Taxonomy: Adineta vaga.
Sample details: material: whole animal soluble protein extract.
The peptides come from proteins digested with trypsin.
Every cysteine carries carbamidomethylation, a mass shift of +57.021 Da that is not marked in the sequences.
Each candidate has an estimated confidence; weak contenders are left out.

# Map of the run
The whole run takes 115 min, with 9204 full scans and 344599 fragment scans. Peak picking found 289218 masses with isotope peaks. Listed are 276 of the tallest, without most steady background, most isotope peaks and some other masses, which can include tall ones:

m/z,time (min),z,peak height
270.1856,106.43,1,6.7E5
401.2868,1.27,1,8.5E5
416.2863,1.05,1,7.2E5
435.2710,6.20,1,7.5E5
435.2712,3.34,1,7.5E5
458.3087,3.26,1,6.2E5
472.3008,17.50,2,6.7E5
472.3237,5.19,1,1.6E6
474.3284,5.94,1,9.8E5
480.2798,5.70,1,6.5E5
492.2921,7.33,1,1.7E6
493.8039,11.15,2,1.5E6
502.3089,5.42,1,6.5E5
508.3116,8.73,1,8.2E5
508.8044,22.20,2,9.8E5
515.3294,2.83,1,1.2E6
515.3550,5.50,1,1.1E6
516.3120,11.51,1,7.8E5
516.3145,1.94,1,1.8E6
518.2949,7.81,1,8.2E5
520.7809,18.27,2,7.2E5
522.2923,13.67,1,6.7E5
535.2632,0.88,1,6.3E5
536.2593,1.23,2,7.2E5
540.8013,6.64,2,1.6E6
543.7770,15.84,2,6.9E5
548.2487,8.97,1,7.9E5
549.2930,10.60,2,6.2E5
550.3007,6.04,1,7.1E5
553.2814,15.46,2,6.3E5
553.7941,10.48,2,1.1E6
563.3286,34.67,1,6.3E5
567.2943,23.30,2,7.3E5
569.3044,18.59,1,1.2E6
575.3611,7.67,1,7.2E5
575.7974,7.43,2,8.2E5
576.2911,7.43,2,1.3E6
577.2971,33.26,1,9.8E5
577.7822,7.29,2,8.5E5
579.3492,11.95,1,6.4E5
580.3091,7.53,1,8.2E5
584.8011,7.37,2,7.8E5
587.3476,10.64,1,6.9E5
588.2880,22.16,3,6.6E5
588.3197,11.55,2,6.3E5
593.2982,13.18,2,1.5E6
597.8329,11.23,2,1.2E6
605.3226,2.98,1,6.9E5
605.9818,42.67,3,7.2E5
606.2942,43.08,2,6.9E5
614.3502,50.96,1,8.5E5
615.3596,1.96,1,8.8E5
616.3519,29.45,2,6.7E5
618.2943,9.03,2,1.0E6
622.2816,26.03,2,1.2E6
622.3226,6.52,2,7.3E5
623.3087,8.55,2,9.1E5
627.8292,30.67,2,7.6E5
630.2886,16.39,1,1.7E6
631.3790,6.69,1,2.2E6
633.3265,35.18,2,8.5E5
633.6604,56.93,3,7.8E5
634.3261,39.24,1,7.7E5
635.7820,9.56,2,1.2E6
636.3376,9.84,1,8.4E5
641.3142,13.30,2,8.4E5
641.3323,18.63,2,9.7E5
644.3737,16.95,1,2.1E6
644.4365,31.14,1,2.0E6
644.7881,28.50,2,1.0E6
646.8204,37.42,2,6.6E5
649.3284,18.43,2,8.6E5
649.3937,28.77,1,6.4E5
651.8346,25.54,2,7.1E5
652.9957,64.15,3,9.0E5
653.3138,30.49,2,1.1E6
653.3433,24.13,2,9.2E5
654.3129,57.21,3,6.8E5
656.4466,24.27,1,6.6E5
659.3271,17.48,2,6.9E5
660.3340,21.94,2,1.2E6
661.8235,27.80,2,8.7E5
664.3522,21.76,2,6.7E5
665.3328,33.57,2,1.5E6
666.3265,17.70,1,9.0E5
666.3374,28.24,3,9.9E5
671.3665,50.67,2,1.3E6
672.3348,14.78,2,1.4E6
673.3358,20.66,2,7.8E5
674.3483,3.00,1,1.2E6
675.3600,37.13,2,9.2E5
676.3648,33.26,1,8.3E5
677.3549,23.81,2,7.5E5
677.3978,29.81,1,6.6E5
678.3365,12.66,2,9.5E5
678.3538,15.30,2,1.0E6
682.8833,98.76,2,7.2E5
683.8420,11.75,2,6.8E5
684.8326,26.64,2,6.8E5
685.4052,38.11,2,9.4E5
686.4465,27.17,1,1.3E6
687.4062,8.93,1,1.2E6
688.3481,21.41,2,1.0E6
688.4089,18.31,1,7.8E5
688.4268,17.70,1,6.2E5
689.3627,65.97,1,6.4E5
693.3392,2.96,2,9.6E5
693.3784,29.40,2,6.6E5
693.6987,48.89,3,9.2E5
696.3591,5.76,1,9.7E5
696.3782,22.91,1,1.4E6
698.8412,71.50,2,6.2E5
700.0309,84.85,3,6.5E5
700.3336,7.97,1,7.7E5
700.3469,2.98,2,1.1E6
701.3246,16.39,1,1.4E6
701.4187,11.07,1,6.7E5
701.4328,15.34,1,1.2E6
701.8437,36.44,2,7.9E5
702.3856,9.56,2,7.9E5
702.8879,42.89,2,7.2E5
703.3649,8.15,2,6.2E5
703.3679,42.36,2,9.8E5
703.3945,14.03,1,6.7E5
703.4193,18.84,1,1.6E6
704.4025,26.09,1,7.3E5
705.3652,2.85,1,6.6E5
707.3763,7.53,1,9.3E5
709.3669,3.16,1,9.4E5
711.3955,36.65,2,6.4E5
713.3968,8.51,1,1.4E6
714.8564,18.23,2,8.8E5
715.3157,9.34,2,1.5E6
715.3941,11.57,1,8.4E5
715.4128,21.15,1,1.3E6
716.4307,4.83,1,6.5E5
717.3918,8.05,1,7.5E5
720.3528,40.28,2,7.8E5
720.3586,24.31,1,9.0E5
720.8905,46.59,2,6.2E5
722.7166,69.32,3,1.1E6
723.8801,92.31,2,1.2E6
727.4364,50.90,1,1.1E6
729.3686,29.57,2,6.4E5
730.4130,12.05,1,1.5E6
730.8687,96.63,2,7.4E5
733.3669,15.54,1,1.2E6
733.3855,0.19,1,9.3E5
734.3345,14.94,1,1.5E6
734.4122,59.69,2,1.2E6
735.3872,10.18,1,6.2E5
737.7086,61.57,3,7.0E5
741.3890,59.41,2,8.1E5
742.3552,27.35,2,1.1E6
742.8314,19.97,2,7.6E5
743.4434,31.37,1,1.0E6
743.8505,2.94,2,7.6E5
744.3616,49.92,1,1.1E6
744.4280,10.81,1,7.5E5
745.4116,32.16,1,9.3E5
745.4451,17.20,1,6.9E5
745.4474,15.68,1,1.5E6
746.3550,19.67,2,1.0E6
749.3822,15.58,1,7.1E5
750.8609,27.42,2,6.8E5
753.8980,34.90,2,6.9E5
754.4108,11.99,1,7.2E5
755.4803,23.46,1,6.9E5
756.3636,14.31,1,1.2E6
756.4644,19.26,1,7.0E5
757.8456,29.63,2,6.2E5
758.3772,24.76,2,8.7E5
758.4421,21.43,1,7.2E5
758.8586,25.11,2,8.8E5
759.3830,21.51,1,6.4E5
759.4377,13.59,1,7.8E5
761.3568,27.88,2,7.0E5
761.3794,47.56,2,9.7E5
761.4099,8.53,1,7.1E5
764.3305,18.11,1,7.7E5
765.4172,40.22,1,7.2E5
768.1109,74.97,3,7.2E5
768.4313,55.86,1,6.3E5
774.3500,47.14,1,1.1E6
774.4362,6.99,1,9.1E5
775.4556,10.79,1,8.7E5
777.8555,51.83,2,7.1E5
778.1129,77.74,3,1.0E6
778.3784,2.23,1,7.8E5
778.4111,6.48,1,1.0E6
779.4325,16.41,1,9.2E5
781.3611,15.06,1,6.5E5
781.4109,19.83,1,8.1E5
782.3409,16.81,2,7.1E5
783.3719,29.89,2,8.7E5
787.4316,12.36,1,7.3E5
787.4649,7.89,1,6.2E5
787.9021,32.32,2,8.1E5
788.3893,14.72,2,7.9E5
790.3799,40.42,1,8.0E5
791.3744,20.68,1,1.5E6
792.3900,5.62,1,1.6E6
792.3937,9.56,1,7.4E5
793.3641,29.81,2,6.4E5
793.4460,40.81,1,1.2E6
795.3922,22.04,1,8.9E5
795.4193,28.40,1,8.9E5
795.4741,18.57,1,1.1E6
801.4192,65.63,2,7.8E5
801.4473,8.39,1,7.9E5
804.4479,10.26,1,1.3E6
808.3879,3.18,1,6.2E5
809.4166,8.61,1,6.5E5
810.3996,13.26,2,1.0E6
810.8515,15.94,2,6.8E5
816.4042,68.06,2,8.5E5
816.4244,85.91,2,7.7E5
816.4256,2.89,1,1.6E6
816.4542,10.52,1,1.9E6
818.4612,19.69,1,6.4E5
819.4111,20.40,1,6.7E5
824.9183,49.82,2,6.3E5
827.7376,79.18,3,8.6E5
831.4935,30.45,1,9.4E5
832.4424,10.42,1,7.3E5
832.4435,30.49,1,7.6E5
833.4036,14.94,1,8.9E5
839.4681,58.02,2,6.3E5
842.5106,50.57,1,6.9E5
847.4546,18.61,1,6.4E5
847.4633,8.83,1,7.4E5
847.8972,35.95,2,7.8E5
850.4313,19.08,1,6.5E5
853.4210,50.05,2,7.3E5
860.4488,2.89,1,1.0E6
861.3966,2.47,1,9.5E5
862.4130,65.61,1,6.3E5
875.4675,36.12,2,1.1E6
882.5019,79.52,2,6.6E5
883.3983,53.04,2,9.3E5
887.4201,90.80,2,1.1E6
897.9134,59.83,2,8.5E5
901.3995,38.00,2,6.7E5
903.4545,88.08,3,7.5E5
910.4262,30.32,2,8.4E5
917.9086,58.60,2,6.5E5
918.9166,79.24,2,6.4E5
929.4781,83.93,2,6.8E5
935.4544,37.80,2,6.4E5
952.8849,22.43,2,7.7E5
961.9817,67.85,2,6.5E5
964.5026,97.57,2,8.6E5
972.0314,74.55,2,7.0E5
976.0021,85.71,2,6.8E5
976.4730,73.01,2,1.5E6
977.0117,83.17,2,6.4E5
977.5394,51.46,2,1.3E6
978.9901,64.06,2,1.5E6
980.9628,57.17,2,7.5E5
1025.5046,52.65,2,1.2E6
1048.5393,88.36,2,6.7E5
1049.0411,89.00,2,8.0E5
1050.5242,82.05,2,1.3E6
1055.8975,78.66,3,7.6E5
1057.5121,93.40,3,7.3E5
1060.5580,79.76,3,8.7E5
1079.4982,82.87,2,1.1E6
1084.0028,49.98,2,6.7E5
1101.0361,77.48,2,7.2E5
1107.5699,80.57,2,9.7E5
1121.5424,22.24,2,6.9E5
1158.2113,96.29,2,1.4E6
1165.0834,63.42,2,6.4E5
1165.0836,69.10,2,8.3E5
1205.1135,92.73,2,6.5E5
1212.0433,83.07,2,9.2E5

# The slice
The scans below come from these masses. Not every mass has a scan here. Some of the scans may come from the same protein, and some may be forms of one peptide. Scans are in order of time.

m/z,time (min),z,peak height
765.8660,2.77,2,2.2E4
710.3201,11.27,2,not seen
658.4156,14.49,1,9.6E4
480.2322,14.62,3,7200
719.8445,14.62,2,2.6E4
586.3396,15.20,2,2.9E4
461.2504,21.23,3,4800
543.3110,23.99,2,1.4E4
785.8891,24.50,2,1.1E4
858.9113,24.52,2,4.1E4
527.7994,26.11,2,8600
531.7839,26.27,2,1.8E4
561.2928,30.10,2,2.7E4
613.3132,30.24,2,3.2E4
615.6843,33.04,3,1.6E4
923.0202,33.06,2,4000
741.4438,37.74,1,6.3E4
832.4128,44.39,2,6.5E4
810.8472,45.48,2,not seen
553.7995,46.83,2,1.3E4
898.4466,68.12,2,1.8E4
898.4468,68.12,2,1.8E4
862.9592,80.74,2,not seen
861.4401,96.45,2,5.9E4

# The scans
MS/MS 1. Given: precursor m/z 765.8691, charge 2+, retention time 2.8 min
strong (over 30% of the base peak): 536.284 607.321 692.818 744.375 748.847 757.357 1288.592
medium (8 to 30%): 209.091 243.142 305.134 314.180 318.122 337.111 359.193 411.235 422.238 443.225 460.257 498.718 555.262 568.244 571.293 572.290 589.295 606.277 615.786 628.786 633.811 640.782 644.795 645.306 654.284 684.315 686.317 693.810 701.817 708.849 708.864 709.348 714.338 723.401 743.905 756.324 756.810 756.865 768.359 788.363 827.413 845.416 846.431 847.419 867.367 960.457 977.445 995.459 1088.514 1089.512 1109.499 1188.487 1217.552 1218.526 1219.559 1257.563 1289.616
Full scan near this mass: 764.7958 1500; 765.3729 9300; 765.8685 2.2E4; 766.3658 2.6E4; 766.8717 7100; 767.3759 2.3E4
Match: NKAEQDTHANFQK (99%)
From: Structural maintenance of chromosomes protein (EDS130_LOCUS5709, A0A813SWH6, Adineta ricciae)
Explained peaks: parent-NH3 2+ = 757.36 | y(5) = 607.32 | b(12) 2+ = 692.82 | y(6) = 744.38 | y(4) = 536.28 | y(11) = 1288.59 | b(4) = 443.23 | y(9) 13C = 1089.51 | y(12) 2+ 13C = 709.35 | parent-H2O 2+ = 756.87 | y(8) = 960.46 | b(6) = 686.32 | y(9) = 1088.51 | y(7) = 845.42 | b(2) = 243.14 | b(9) = 995.46 | y(12) 2+ = 708.85 | y(11) 2+ = 644.80 | b(11) 2+ = 628.79 | b(3) = 314.18 | b(5) = 571.29 | b(10) = 1109.50 | b(9)-H2O = 977.45 | y(7)-H2O = 827.41 | y(3) = 422.24 | y(10) = 1217.55 | b(10) 2+ = 555.26 | b(12)-NH3 2+ = 684.32

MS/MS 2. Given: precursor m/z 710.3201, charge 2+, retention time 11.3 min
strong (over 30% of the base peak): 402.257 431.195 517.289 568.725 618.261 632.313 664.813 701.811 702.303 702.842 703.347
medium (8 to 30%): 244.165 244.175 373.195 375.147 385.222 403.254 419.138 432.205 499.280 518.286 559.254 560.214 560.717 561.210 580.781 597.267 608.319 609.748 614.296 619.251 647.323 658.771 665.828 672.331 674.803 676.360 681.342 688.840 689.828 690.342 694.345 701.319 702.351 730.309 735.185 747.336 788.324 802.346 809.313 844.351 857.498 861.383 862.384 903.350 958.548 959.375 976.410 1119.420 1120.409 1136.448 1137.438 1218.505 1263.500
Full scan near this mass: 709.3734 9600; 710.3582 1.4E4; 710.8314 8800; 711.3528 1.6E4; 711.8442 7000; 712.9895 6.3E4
Match: ALVCDNDDDARR (99%)
From: Structural maintenance of chromosomes protein (EDS130_LOCUS5709, A0A813SWH6, Adineta ricciae)
Explained peaks: y(7) 2+ = 431.20 | y(10) 2+ = 618.26 | y(9) 2+ = 568.73 | y(5) = 632.31 | y(3) = 402.26 | y(4) = 517.29 | parent-NH3 2+ = 701.81 | b(5) = 559.25 | y(5)-H2O = 614.30 | y(8) = 976.41 | y(8)-NH3 = 959.38 | y(11) 2+ = 674.80 | y(9)-NH3 2+ = 560.21 | b(7) = 788.32 | b(8) = 903.35 | y(9) = 1136.45 | parent-H2O 2+ = 701.32 | y(6)-NH3 = 730.31 | y(9)-NH3 = 1119.42 | y(10)-NH3 = 1218.51 | y(10)-NH3 2+ = 609.75 | y(7)-NH3 = 844.35 | y(4)-H2O = 499.28 | y(6) = 747.34 | y(7) = 861.38

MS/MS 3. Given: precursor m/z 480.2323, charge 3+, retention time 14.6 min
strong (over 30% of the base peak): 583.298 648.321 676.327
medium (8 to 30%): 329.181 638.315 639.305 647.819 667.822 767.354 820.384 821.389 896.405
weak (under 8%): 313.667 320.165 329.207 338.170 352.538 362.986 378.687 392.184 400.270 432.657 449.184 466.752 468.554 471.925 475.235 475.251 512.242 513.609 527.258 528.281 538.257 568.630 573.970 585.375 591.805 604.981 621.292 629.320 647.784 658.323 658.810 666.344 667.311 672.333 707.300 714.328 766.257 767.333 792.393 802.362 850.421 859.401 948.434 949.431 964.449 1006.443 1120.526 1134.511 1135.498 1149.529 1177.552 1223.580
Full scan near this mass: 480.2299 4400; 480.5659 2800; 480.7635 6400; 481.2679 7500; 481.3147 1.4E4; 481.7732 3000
Match: SGELREEYEQAK (99%)
From: Structural maintenance of chromosomes protein (EDS130_LOCUS5709, A0A813SWH6, Adineta ricciae)
Explained peaks: y(11) 2+ = 676.33 | y(9) 2+ = 583.30 | y(11)-NH3 2+ = 667.82 | y(5) = 638.32 | y(10)-NH3 2+ = 639.31 | y(3)-NH3 = 329.18 | y(10) 2+ = 647.82 | y(6) = 767.35 | y(7) = 896.41 | b(6) = 672.33 | y(4) = 475.25 | b(8) = 964.45 | internal-ELRE = 528.28 | y(5)-NH3 = 621.29 | b(7)-H2O 2+ = 392.18

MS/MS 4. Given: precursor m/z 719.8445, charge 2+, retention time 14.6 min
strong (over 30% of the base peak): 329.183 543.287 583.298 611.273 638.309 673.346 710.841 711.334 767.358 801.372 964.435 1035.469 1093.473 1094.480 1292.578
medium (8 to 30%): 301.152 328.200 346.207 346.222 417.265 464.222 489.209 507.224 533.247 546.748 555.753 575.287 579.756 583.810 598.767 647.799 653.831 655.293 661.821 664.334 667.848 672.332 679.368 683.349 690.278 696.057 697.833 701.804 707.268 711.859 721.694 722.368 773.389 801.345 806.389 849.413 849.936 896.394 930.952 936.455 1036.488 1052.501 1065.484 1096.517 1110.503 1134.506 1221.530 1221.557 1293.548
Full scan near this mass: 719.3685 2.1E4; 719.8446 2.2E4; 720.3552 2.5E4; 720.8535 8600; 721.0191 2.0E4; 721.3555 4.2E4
Same neutral mass as scan 3, at another charge and at about the same time. The peaks in common include scan 3's b(6), b(8), y(5), y(6), y(7) and y(9) 2+.
Match: SGELREEYEQAK (99%)
From: Structural maintenance of chromosomes protein (EDS130_LOCUS5709, A0A813SWH6, Adineta ricciae)
Explained peaks: parent-NH3 2+ = 711.33 | b(9) 13C = 1094.48 | b(9) = 1093.47 | b(8) = 964.44 | b(11) = 1292.58 | b(7) = 801.37 | y(3)-NH3 = 329.18 | b(10) 2+ = 611.27 | parent-H2O 2+ = 710.84 | y(5) = 638.31 | y(9) 2+ = 583.30 | y(6) = 767.36 | y(8)-NH3 = 1035.47 | b(5) = 543.29 | y(3) = 346.21 | b(10) = 1221.53 | a(9) = 1065.48 | y(3)-H2O = 328.20 | y(8) = 1052.50 | y(7) = 896.39 | b(6)-NH3 = 655.29 | b(6) = 672.33

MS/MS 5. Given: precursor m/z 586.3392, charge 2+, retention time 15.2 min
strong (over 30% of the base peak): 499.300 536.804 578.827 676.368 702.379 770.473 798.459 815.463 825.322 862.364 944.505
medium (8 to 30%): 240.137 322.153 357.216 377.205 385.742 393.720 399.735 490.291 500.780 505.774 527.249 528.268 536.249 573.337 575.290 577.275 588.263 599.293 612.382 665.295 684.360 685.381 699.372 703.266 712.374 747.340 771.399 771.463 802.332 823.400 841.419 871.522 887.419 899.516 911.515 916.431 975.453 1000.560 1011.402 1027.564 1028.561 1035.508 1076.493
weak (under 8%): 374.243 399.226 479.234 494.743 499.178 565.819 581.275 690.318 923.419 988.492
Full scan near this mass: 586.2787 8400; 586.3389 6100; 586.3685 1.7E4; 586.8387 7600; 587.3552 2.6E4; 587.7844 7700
Match: VKELEAQINK (99%)
From: a variant or close relative of Structural maintenance of chromosomes protein (EDS130_LOCUS5709, A0A813SWH6, Adineta ricciae)
Explained peaks: y(8) = 944.51 | y(7) = 815.46 | y(9) 2+ = 536.80 | y(6) = 702.38 | y(5) = 573.34 | b(8) = 911.52 | b(3) = 357.22 | y(7)-H2O 2+ = 399.23 | y(3) = 374.24

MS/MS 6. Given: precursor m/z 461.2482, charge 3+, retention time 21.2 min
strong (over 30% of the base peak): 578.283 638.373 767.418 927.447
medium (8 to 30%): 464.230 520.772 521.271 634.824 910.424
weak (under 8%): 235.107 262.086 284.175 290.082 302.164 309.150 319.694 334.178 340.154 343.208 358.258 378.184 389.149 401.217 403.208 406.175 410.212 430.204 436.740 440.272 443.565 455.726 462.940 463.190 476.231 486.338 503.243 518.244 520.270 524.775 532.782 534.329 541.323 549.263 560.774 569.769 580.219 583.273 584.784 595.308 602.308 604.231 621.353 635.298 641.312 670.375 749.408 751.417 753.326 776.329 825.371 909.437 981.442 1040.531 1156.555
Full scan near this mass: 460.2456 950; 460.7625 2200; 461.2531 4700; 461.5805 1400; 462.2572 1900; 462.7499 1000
Match: LIDLCEPTHKR (99%)
From: Structural maintenance of chromosomes protein (EDS130_LOCUS5709, A0A813SWH6, Adineta ricciae)
Explained peaks: y(5) = 638.37 | y(9) 2+ = 578.28 | y(6) = 767.42 | y(7) = 927.45 | y(8) 2+ 13C = 521.27 | y(7) 2+ = 464.23 | y(8) 2+ = 520.77 | y(10) 2+ = 634.82 | y(7)-NH3 = 910.42 | y(8) = 1040.53 | y(5)-NH3 = 621.35 | y(4) = 541.32 | y(7)-H2O = 909.44 | y(5) 2+ = 319.69 | internal-CE = 290.08 | y(3) = 440.27 | b(10)-H2O 2+ = 595.31 | internal-DLC = 389.15 | internal-CE-CO = 262.09 | y(6)-H2O = 749.41 | y(9)-NH3 2+ = 569.77

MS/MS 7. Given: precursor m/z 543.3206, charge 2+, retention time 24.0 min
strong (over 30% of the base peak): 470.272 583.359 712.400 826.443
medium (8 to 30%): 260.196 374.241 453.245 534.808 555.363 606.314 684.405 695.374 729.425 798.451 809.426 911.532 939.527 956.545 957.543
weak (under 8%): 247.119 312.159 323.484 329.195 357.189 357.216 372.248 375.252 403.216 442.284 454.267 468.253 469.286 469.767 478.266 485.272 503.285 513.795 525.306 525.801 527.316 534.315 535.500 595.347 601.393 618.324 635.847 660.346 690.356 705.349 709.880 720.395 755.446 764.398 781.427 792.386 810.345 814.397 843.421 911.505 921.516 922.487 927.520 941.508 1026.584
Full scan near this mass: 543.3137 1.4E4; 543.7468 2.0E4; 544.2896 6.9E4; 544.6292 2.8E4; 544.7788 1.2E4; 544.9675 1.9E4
Match: RAELIENLK (90%)
From: Structural maintenance of chromosomes protein (EDS130_LOCUS5709, A0A813SWH6, Adineta ricciae)
Explained peaks: b(7) = 826.44 | b(6) = 712.40 | b(5) = 583.36 | b(4) = 470.27 | a(8) = 911.53 | b(8) = 939.53 | a(7) = 798.45 | a(5) = 555.36 | parent-NH3 2+ = 534.81 | a(6) = 684.41 | y(2) = 260.20 | y(3) = 374.24 | b(6)-NH3 = 695.37 | b(4)-NH3 = 453.25 | b(3) = 357.19 | b(8)-H2O = 921.52 | y(3)-NH3 = 357.22 | y(4) = 503.29 | a(3) = 329.20 | y(4)-H2O = 485.27 | parent-H2O 2+ = 534.32

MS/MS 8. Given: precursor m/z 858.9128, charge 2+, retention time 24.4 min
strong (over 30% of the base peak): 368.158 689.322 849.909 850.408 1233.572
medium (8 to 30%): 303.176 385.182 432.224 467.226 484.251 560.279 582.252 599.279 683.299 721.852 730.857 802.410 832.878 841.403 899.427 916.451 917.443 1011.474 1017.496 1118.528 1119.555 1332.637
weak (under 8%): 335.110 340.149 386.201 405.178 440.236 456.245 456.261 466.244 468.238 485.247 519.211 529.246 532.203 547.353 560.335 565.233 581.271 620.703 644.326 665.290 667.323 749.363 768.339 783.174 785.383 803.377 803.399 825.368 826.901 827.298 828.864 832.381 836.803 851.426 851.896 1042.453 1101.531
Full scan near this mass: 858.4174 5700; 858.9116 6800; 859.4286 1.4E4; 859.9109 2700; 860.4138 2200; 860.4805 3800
Match: QQQVDTTNLEQEQR (99%)
From: Structural maintenance of chromosomes protein (EDS130_LOCUS5709, A0A813SWH6, Adineta ricciae)
Explained peaks: parent-NH3 2+ = 850.41 | parent-H2O 2+ = 849.91 | y(5) = 689.32 | b(3)-NH3 = 368.16 | y(10) = 1233.57 | y(6) = 802.41 | b(4) = 484.25 | b(4)-NH3 = 467.23 | y(8) = 1017.50 | y(4) = 560.28 | y(3) = 432.22 | b(5) = 599.28 | y(7) = 916.45 | b(9)-NH3 = 1011.47 | y(11) = 1332.64 | b(6)-NH3 = 683.30 | y(12) 2+ = 730.86 | b(3) = 385.18 | y(7)-NH3 = 899.43 | b(5)-NH3 = 582.25 | y(12)-H2O 2+ = 721.85 | y(9) = 1118.53 | y(2) = 303.18 | b(4)-H2O = 466.24 | y(9)-NH3 = 1101.53 | y(6)-NH3 = 785.38 | b(5)-H2O = 581.27

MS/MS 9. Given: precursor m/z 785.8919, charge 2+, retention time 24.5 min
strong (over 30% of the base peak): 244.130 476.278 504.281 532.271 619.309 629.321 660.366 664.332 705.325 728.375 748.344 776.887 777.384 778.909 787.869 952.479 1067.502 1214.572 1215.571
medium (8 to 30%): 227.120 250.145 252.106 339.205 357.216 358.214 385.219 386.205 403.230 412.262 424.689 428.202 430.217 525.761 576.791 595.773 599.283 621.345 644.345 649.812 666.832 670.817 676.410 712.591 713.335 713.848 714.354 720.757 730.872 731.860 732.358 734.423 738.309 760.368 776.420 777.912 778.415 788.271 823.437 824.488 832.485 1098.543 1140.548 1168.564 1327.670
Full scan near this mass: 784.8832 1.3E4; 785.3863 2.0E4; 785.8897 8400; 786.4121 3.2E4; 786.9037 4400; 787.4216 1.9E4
Match: DKLFDEYKEQQK (99%)
From: Structural maintenance of chromosomes protein (EDS130_LOCUS5709, A0A813SWH6, Adineta ricciae)
Explained peaks: parent-NH3 2+ = 777.38 | b(5) = 619.31 | y(7) = 952.48 | y(8) = 1067.50 | y(10) 2+ = 664.33 | b(4) = 504.28 | parent-H2O 2+ = 776.89 | y(5) = 660.37 | b(2) = 244.13 | y(9) = 1214.57 | y(4) = 532.27 | b(6) = 748.34 | y(11) 2+ = 728.38 | b(3)-H2O = 339.21 | y(6) = 823.44 | y(3)-NH3 = 386.21 | y(3) = 403.23 | b(3) = 357.22 | b(9) = 1168.56 | y(3)-H2O = 385.22 | y(9)-NH3 2+ = 599.28 | y(10) = 1327.67

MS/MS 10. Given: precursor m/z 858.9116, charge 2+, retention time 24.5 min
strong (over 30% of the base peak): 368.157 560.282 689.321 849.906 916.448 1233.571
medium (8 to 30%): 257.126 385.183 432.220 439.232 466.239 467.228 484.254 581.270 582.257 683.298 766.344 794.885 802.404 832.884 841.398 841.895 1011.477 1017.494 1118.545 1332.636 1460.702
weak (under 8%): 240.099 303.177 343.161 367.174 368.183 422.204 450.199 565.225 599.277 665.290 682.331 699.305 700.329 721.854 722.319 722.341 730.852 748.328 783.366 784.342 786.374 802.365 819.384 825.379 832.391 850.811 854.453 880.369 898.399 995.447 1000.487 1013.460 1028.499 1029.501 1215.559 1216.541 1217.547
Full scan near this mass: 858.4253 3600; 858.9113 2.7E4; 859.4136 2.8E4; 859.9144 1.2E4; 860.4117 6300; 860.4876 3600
Same precursor as scan 8 and at about the same time. Shared peaks include scan 8's y(5), y(6), y(7), y(8), y(9), y(10), y(11) and y(12) 2+.
Match: QQQVDTTNLEQEQR (99%)
From: Structural maintenance of chromosomes protein (EDS130_LOCUS5709, A0A813SWH6, Adineta ricciae)
Explained peaks: parent-H2O 2+ = 849.91 | y(10) = 1233.57 | b(3)-NH3 = 368.16 | y(4) = 560.28 | y(5) = 689.32 | y(7) = 916.45 | y(8) = 1017.49 | y(6) = 802.40 | b(4)-NH3 = 467.23 | y(9) = 1118.55 | y(3) = 432.22 | b(6)-NH3 = 683.30 | b(4) = 484.25 | b(2) = 257.13 | y(11) = 1332.64 | b(5)-NH3 = 582.26 | b(3) = 385.18 | b(5)-H2O = 581.27 | b(4)-H2O = 466.24 | y(13) 2+ = 794.89 | y(12) = 1460.70 | b(9)-NH3 = 1011.48 | b(5) = 599.28 | y(12) 2+ = 730.85 | y(2) = 303.18 | b(6) = 700.33 | b(2)-NH3 = 240.10 | y(13)-NH3 2+ = 786.37 | y(10)-NH3 13C = 1217.55 | y(12)-H2O 2+ = 721.85 | b(8)-NH3 = 898.40 | b(7)-NH3 = 784.34 | y(10)-NH3 = 1216.54 | b(3)-H2O = 367.17 | b(7)-H2O = 783.37 | b(9) = 1028.50 | internal-QVD = 343.16 | y(10)-H2O = 1215.56 | y(12)-NH3 2+ = 722.34

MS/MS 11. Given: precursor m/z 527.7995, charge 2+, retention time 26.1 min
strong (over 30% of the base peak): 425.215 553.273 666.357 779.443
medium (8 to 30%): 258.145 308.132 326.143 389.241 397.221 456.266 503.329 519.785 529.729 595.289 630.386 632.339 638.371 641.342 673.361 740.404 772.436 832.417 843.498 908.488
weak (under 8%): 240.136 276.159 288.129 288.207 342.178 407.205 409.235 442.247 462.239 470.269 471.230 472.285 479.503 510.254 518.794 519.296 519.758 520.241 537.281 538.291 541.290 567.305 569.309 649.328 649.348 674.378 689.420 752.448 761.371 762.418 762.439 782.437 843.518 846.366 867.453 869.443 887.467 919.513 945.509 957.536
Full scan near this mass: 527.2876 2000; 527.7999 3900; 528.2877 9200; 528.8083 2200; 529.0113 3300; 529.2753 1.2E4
Match: QT[Dehydrated]NVQLLEK (90%)
From: a variant or close relative of Structural maintenance of chromosomes protein (EDS130_LOCUS5709, A0A813SWH6, Adineta ricciae)
Explained peaks: b(6) = 666.36 | b(5) = 553.27 | b(7) = 779.44 | b(4) = 425.22 | b(8) = 908.49 | b(3) = 326.14 | b(3)-H2O = 308.13 | y(3) = 389.24 | y(5) = 630.39 | y(2)-H2O = 258.15 | a(4) = 397.22 | y(7) = 843.50 | parent-H2O 2+ 13C = 519.30 | b(4)-H2O = 407.21 | parent-H2O 2+ = 518.79 | b(6)-NH3 = 649.33 | y(2) = 276.16 | b(7)-NH3 = 762.42 | internal-NVQ = 342.18

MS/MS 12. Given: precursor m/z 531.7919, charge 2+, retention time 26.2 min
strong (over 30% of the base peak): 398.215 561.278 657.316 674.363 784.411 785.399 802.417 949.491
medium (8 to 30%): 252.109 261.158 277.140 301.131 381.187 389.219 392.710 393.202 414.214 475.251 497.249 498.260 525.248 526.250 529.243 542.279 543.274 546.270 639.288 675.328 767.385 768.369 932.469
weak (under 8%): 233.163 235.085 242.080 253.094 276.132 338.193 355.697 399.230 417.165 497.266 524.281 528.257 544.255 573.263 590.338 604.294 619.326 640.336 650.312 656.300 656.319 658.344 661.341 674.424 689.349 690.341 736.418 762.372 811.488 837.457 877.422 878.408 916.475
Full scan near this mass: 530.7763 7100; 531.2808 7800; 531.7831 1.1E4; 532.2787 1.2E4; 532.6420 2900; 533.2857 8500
Match: LFQLYHNK (99%)
From: Structural maintenance of chromosomes protein (EDS130_LOCUS5709, A0A813SWH6, Adineta ricciae)
Explained peaks: y(5) = 674.36 | b(6) = 802.42 | b(6)-NH3 = 785.40 | y(3) = 398.22 | y(4) = 561.28 | y(7) = 949.49 | b(6)-H2O = 784.41 | b(6)-NH3 2+ = 393.20 | b(2) = 261.16 | b(3) = 389.22 | internal-LYH = 414.21 | y(7) 2+ = 475.25 | y(3)-NH3 = 381.19 | internal-YH = 301.13 | y(7)-NH3 = 932.47 | b(6)-H2O 2+ = 392.71 | internal-HN = 252.11 | internal-FQ = 276.13 | internal-LYHN = 528.26 | a(2) = 233.16 | y(4)-NH3 = 544.26 | b(7) = 916.48

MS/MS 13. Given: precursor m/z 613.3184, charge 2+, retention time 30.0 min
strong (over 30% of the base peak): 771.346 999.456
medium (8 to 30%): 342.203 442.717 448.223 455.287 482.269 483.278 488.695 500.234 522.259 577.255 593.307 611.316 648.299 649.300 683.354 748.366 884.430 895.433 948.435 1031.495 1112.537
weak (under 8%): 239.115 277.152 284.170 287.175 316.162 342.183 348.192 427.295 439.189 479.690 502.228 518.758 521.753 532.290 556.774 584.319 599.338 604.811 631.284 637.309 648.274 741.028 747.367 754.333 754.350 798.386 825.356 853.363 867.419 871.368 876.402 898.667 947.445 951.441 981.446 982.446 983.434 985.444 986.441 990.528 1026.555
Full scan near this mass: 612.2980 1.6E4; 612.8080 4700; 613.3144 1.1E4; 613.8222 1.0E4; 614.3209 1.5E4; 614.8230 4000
Against scan 6, the neutral mass is about 156.10 Da lighter. Moved by the same mass: scan 6's y(3) to 284.17 (y(2) here), y(5) to 482.27 (y(4) here), y(6) to 611.32 (y(5) here), y(7) to 771.35 (y(6) here), y(8) to 884.43 (y(7) here).
Match: LIDLCEPTHK (99%)
From: Structural maintenance of chromosomes protein (EDS130_LOCUS5709, A0A813SWH6, Adineta ricciae)
Explained peaks: y(8) = 999.46 | y(6) = 771.35 | y(4) = 482.27 | y(7) = 884.43 | b(3) = 342.20 | y(5) = 611.32 | y(5)-H2O = 593.31 | y(9) = 1112.54 | y(8) 2+ = 500.23 | y(7) 2+ = 442.72 | b(4) = 455.29 | y(9) 2+ = 556.77 | y(8)-H2O = 981.45 | y(2) = 284.17 | a(4) = 427.30 | internal-TH = 239.12
Likely co-fragmented peptide: YLAEVATGDER (2+, m/z 612.30): b(2) = 277.15 | b(3) = 348.19 | y(5) = 577.26 | y(6) = 648.30 | y(7) = 747.37 | y(8) = 876.40 | y(9) = 947.45

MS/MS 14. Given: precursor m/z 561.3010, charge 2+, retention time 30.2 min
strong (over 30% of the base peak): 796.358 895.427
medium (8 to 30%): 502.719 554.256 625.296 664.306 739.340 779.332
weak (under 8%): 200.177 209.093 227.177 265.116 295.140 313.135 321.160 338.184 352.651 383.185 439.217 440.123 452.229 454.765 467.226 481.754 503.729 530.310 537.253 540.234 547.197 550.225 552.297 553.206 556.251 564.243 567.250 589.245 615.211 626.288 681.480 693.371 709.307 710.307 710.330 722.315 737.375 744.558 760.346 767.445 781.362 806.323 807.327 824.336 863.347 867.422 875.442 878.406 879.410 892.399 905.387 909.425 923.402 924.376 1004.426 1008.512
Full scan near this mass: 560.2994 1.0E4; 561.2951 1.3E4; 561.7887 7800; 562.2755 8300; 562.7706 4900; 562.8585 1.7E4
Match: LIVGNASEYR (99%)
From: Structural maintenance of chromosomes protein (EDS130_LOCUS5709, A0A813SWH6, Adineta ricciae)
Explained peaks: y(8) = 895.43 | y(7) = 796.36 | y(6) = 739.34 | y(4) = 554.26 | y(5) = 625.30 | y(7)-NH3 = 779.33 | y(8)-NH3 13C = 879.41 | y(9) = 1008.51 | y(8)-NH3 = 878.41 | y(8)-H2O 2+ = 439.22 | y(2) = 338.18 | b(2) = 227.18 | y(2)-NH3 = 321.16 | parent-H2O 2+ = 552.30 | y(6)-NH3 = 722.32 | y(3) = 467.23

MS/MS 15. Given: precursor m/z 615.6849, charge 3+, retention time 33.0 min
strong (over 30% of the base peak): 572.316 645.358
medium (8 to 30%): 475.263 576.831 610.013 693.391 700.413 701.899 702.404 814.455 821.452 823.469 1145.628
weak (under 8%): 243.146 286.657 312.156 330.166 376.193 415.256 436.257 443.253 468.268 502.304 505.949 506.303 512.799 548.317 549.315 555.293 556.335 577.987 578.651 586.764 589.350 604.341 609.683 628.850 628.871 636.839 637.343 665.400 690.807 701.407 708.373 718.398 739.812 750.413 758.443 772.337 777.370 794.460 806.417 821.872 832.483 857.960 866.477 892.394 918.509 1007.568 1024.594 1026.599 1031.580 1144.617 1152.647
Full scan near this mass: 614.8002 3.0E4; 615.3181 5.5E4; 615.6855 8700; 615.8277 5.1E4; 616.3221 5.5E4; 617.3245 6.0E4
Match: LSELIHGAPINKPVSNR (99%)
From: Structural maintenance of chromosomes protein (EDS130_LOCUS5709, A0A813SWH6, Adineta ricciae)
Explained peaks: y(5) = 572.32 | y(12) 2+ = 645.36 | b(8) = 821.45 | y(7) = 814.46 | y(6) = 700.41 | y(13) 2+ 13C = 702.40 | y(11) 2+ = 576.83 | b(6) = 693.39 | y(4) = 475.26 | y(13) 2+ = 701.90 | parent-NH3 3+ = 610.01 | b(11) = 1145.63 | y(14) 2+ = 758.44 | y(16) 2+ = 866.48 | y(9) = 1024.59 | parent-H2O 3+ = 609.68 | b(4) = 443.25 | y(11) = 1152.65 | y(9) 2+ = 512.80 | b(10) = 1031.58 | b(3)-H2O = 312.16 | y(3) = 376.19 | y(5)-NH3 = 555.29 | y(16) 3+ = 577.99 | a(4) = 415.26 | b(5) = 556.34 | a(6) = 665.40 | b(7) = 750.41 | y(5) 2+ = 286.66 | b(3) = 330.17 | b(9) = 918.51 | y(9)-NH3 = 1007.57 | y(10) 2+ = 548.32 | internal-NK = 243.15 | y(16)-NH3 2+ = 857.96 | b(12)-NH3 2+ = 628.85 | y(12)-NH3 2+ = 636.84

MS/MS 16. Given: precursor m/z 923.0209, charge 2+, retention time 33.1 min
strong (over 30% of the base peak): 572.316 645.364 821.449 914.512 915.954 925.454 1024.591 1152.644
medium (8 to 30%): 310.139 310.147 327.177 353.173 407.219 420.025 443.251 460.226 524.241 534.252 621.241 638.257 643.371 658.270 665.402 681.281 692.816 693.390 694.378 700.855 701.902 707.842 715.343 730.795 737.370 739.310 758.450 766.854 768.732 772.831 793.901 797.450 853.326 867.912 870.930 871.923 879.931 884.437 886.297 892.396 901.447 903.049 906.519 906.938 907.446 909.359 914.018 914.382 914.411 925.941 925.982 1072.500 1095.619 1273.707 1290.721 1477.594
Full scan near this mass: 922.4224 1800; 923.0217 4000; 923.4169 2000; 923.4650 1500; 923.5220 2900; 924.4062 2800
The same neutral mass as scan 15, at another charge and at about the same time. The peaks in common include scan 15's b(6), b(8), y(5), y(9), y(11), y(12) 2+, y(13) 2+ and y(14) 2+.
Match: LSELIHGAPINKPVSNR (90%)
From: Structural maintenance of chromosomes protein (EDS130_LOCUS5709, A0A813SWH6, Adineta ricciae)
Explained peaks: y(12) 2+ = 645.36 | y(5) = 572.32 | y(11) = 1152.64 | parent-NH3 2+ = 914.51 | y(9) = 1024.59 | b(8) = 821.45 | b(6) = 693.39 | parent-H2O 2+ = 914.02 | b(4) = 443.25 | y(14) 2+ = 758.45 | y(13) 2+ = 701.90 | y(10) = 1095.62 | a(6) = 665.40 | b(12) = 1273.71

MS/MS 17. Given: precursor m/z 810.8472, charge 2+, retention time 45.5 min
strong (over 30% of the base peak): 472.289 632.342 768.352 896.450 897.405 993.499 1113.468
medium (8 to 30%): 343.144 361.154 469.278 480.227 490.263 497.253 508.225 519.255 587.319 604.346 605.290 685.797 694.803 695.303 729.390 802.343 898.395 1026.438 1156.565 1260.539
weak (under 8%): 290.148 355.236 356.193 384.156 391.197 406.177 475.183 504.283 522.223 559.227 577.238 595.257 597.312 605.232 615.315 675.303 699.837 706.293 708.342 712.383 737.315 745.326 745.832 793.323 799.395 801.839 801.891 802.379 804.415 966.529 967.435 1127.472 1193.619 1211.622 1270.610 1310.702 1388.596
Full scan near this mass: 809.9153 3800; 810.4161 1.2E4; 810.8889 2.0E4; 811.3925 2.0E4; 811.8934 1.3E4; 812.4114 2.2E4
Match: MTQFSEEYDSIDR (99%)
From: Structural maintenance of chromosomes protein (EDS130_LOCUS5709, A0A813SWH6, Adineta ricciae)
Explained peaks: y(9) = 1113.47 | y(6) = 768.35 | y(10) = 1260.54 | y(11)-H2O 2+ = 685.80 | y(5) = 605.29 | y(8) = 1026.44 | b(3)-H2O = 343.14 | y(4) = 490.26 | b(3) = 361.15 | y(11) 2+ 13C = 695.30 | y(11) 2+ = 694.80 | b(4) = 508.23 | a(4) = 480.23 | b(6)-H2O = 706.29 | y(12) 2+ 13C = 745.83 | y(11) = 1388.60 | y(12) 2+ = 745.33 | parent-H2O 2+ = 801.84 | b(5) = 595.26 | y(2) = 290.15

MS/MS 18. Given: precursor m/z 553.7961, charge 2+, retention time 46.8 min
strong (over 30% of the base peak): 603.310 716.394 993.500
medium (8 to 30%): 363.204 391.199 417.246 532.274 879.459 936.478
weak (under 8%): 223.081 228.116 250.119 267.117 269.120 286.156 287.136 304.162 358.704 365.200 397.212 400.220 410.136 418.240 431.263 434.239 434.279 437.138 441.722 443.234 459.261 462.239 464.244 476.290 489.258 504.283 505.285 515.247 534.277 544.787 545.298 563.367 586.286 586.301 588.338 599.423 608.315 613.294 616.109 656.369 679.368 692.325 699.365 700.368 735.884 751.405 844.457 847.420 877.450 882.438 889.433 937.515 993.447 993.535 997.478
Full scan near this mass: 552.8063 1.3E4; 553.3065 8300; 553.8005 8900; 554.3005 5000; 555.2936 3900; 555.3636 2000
Match: LGGYIADLER (99%)
From: Structural maintenance of chromosomes protein (EDS130_LOCUS5709, A0A813SWH6, Adineta ricciae)
Explained peaks: y(5) = 603.31 | y(6) = 716.39 | y(9) = 993.50 | y(4) = 532.27 | y(8) = 936.48 | y(3) = 417.25 | a(4) = 363.20 | y(7) = 879.46 | b(4) = 391.20 | a(5) = 476.29 | y(2)-NH3 = 287.14 | y(4)-NH3 = 515.25 | y(6) 2+ = 358.70 | y(3)-NH3 = 400.22 | y(2) = 304.16 | y(6)-NH3 = 699.37 | y(5)-NH3 = 586.29 | parent-H2O 2+ = 544.79 | b(5) = 504.28

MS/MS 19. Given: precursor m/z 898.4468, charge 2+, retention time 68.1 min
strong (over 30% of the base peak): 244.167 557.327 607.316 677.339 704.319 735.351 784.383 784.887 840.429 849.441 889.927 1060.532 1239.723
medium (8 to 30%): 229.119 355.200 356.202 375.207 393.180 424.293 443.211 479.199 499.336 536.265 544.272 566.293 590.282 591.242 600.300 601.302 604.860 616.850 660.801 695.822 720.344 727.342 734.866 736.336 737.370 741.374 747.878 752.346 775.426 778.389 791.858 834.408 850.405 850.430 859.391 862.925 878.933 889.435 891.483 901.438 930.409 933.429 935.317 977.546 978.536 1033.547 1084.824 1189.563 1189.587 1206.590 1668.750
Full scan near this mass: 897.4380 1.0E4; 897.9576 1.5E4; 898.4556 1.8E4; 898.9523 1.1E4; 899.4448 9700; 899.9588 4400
Match: unidentified

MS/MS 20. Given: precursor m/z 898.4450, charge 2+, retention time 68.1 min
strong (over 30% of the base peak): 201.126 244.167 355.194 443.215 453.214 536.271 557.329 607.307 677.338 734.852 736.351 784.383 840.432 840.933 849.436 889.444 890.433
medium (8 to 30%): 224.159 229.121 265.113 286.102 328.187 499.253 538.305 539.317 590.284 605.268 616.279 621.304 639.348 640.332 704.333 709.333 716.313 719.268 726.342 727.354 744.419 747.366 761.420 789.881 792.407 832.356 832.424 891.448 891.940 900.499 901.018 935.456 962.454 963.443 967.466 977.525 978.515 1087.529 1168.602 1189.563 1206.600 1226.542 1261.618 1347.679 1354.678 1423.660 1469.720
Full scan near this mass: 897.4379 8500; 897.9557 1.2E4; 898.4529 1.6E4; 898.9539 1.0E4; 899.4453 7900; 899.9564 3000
Match: no confident match

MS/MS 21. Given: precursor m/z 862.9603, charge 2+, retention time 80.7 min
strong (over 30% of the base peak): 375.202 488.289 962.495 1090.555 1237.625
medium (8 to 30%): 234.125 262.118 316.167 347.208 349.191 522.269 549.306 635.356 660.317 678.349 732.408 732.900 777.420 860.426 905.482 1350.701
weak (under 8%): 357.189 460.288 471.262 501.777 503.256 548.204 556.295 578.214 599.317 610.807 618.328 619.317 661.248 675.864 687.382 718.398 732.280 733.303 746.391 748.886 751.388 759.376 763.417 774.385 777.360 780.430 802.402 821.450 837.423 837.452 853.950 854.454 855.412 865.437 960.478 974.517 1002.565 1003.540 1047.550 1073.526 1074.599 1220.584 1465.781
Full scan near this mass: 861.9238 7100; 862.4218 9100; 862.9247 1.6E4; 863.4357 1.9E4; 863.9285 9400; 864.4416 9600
Match: NFLIFQGQVESIAMK (99%)
From: Structural maintenance of chromosomes protein (EDS130_LOCUS5709, A0A813SWH6, Adineta ricciae)
Explained peaks: b(3) = 375.20 | y(9) = 962.50 | b(4) = 488.29 | y(11) = 1237.63 | y(10) = 1090.56 | y(7) = 777.42 | b(2) = 262.12 | y(6) = 678.35 | y(5) = 549.31 | a(2) = 234.13 | y(12) = 1350.70 | b(5) = 635.36 | y(8) = 905.48 | y(13) 2+ = 732.41 | internal-IAM = 316.17 | y(3) = 349.19 | a(3) = 347.21 | parent-NH3 2+ = 854.45 | y(10)-NH3 = 1073.53 | y(11) 2+ = 619.32 | b(9) = 1047.55 | parent-H2O 2+ = 853.95 | b(5)-NH3 = 618.33 | b(3)-H2O = 357.19 | y(11)-NH3 = 1220.58 | b(4)-NH3 = 471.26 | b(6)-NH3 = 746.39 | y(12) 2+ = 675.86 | b(6) = 763.42 | y(11)-NH3 2+ = 610.81

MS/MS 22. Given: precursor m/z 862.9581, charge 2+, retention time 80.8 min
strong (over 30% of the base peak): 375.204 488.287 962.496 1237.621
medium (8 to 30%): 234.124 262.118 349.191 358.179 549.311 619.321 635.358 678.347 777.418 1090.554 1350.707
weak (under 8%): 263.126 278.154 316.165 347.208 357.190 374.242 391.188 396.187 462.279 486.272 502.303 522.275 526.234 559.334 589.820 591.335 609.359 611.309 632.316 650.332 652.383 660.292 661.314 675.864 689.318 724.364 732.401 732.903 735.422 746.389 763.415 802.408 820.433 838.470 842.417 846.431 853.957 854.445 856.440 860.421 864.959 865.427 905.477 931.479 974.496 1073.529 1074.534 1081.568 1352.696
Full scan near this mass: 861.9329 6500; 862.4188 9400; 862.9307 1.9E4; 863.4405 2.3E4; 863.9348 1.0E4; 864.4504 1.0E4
The same precursor as scan 21 and at about the same time. Recurring here: that scan's y(8), y(9), y(10), y(11), y(11) 2+, y(12), y(12) 2+ and y(13) 2+.
Match: NFLIFQGQVESIAMK (99%)
From: Structural maintenance of chromosomes protein (EDS130_LOCUS5709, A0A813SWH6, Adineta ricciae)
Explained peaks: b(3) = 375.20 | y(9) = 962.50 | b(4) = 488.29 | y(11) = 1237.62 | y(10) = 1090.55 | y(6) = 678.35 | b(2) = 262.12 | y(12) = 1350.71 | a(2) = 234.12 | b(5) = 635.36 | y(7) = 777.42 | y(3) = 349.19 | y(11) 2+ = 619.32 | y(5) = 549.31 | b(3)-NH3 = 358.18 | y(8) = 905.48 | internal-FLI = 374.24 | y(13) 2+ 13C = 732.90 | a(3) = 347.21 | y(13) 2+ = 732.40 | b(6) = 763.42 | b(3)-H2O = 357.19 | y(4) = 462.28 | b(6)-NH3 = 746.39 | a(6) = 735.42 | y(2) = 278.15 | parent-NH3 2+ = 854.45 | b(7) = 820.43 | y(6)-NH3 = 661.31 | y(12) 2+ = 675.86 | y(10)-NH3 = 1073.53 | parent-H2O 2+ = 853.96 | internal-LIFQ = 502.30 | b(8)-NH3 = 931.48

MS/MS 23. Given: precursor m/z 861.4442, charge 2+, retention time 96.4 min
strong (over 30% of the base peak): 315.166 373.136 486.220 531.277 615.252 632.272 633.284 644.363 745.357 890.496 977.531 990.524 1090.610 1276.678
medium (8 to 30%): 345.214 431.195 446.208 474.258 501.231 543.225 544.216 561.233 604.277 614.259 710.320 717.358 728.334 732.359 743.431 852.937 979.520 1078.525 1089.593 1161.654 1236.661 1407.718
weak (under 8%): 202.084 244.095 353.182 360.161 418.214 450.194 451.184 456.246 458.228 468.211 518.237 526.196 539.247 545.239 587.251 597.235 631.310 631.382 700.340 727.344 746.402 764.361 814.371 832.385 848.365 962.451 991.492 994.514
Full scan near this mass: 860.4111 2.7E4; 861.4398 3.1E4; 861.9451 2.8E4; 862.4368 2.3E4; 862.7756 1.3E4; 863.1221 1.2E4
Match: SNLMDAISFVLGEPTK (99%)
From: Structural maintenance of chromosomes protein (EDS130_LOCUS5709, A0A813SWH6, Adineta ricciae)
Explained peaks: y(9) = 977.53 | b(6) = 632.27 | b(3) = 315.17 | y(10) = 1090.61 | y(6) = 644.36 | y(5) = 531.28 | y(8) = 890.50 | b(6)-NH3 = 615.25 | b(7) = 745.36 | y(12) = 1276.68 | y(3) = 345.21 | y(7) = 743.43 | y(11) = 1161.65 | b(5) = 561.23 | a(6) = 604.28 | b(4) = 446.21 | y(13) = 1407.72 | b(7)-NH3 = 728.33 | a(7) = 717.36 | internal-LMDA = 431.20 | b(10) = 1078.53 | y(4) = 474.26 | b(5)-H2O = 543.23 | b(6)-H2O = 614.26 | parent-NH3 2+ = 852.94 | internal-LMD = 360.16 | a(4) = 418.21 | b(7)-H2O = 727.34 | b(8)-H2O = 814.37 | b(8) = 832.39 | b(2) = 202.08 | y(4)-H2O = 456.25

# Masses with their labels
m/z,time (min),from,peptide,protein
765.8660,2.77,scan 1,NKAEQDTHANFQK,Structural maintenance of chromosomes protein (A0A813SWH6)
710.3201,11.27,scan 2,ALVCDNDDDARR,Structural maintenance of chromosomes protein (A0A813SWH6)
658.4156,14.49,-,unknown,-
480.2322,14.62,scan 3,SGELREEYEQAK,Structural maintenance of chromosomes protein (A0A813SWH6)
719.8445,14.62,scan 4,SGELREEYEQAK,Structural maintenance of chromosomes protein (A0A813SWH6)
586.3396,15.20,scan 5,VKELEAQINK,a variant or close relative of Structural maintenance of chromosomes protein (A0A813SWH6)
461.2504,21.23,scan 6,LIDLCEPTHKR,Structural maintenance of chromosomes protein (A0A813SWH6)
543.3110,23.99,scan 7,RAELIENLK,Structural maintenance of chromosomes protein (A0A813SWH6)
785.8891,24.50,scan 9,DKLFDEYKEQQK,Structural maintenance of chromosomes protein (A0A813SWH6)
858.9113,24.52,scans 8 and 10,QQQVDTTNLEQEQR,Structural maintenance of chromosomes protein (A0A813SWH6)
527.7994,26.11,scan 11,QT[Dehydrated]NVQLLEK,a variant or close relative of Structural maintenance of chromosomes protein (A0A813SWH6)
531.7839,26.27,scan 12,LFQLYHNK,Structural maintenance of chromosomes protein (A0A813SWH6)
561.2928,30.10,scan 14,LIVGNASEYR,Structural maintenance of chromosomes protein (A0A813SWH6)
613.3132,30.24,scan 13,LIDLCEPTHK,Structural maintenance of chromosomes protein (A0A813SWH6)
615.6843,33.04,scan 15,LSELIHGAPINKPVSNR,Structural maintenance of chromosomes protein (A0A813SWH6)
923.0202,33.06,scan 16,LSELIHGAPINKPVSNR,Structural maintenance of chromosomes protein (A0A813SWH6)
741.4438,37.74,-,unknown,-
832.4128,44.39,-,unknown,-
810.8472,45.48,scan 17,MTQFSEEYDSIDR,Structural maintenance of chromosomes protein (A0A813SWH6)
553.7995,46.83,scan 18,LGGYIADLER,Structural maintenance of chromosomes protein (A0A813SWH6)
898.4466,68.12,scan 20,unknown,-
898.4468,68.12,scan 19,unknown,-
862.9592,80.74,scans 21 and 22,NFLIFQGQVESIAMK,Structural maintenance of chromosomes protein (A0A813SWH6)
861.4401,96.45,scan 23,SNLMDAISFVLGEPTK,Structural maintenance of chromosomes protein (A0A813SWH6)

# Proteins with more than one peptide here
- Scans 1, 2, 3, 4, 5, 6, 7, 8, 9, 10, 11, 12, 13, 14, 15, 16, 17, 18, 21, 22 and 23: 17 peptides of Structural maintenance of chromosomes protein (EDS130_LOCUS5709, A0A813SWH6, Adineta ricciae) or of its close relatives.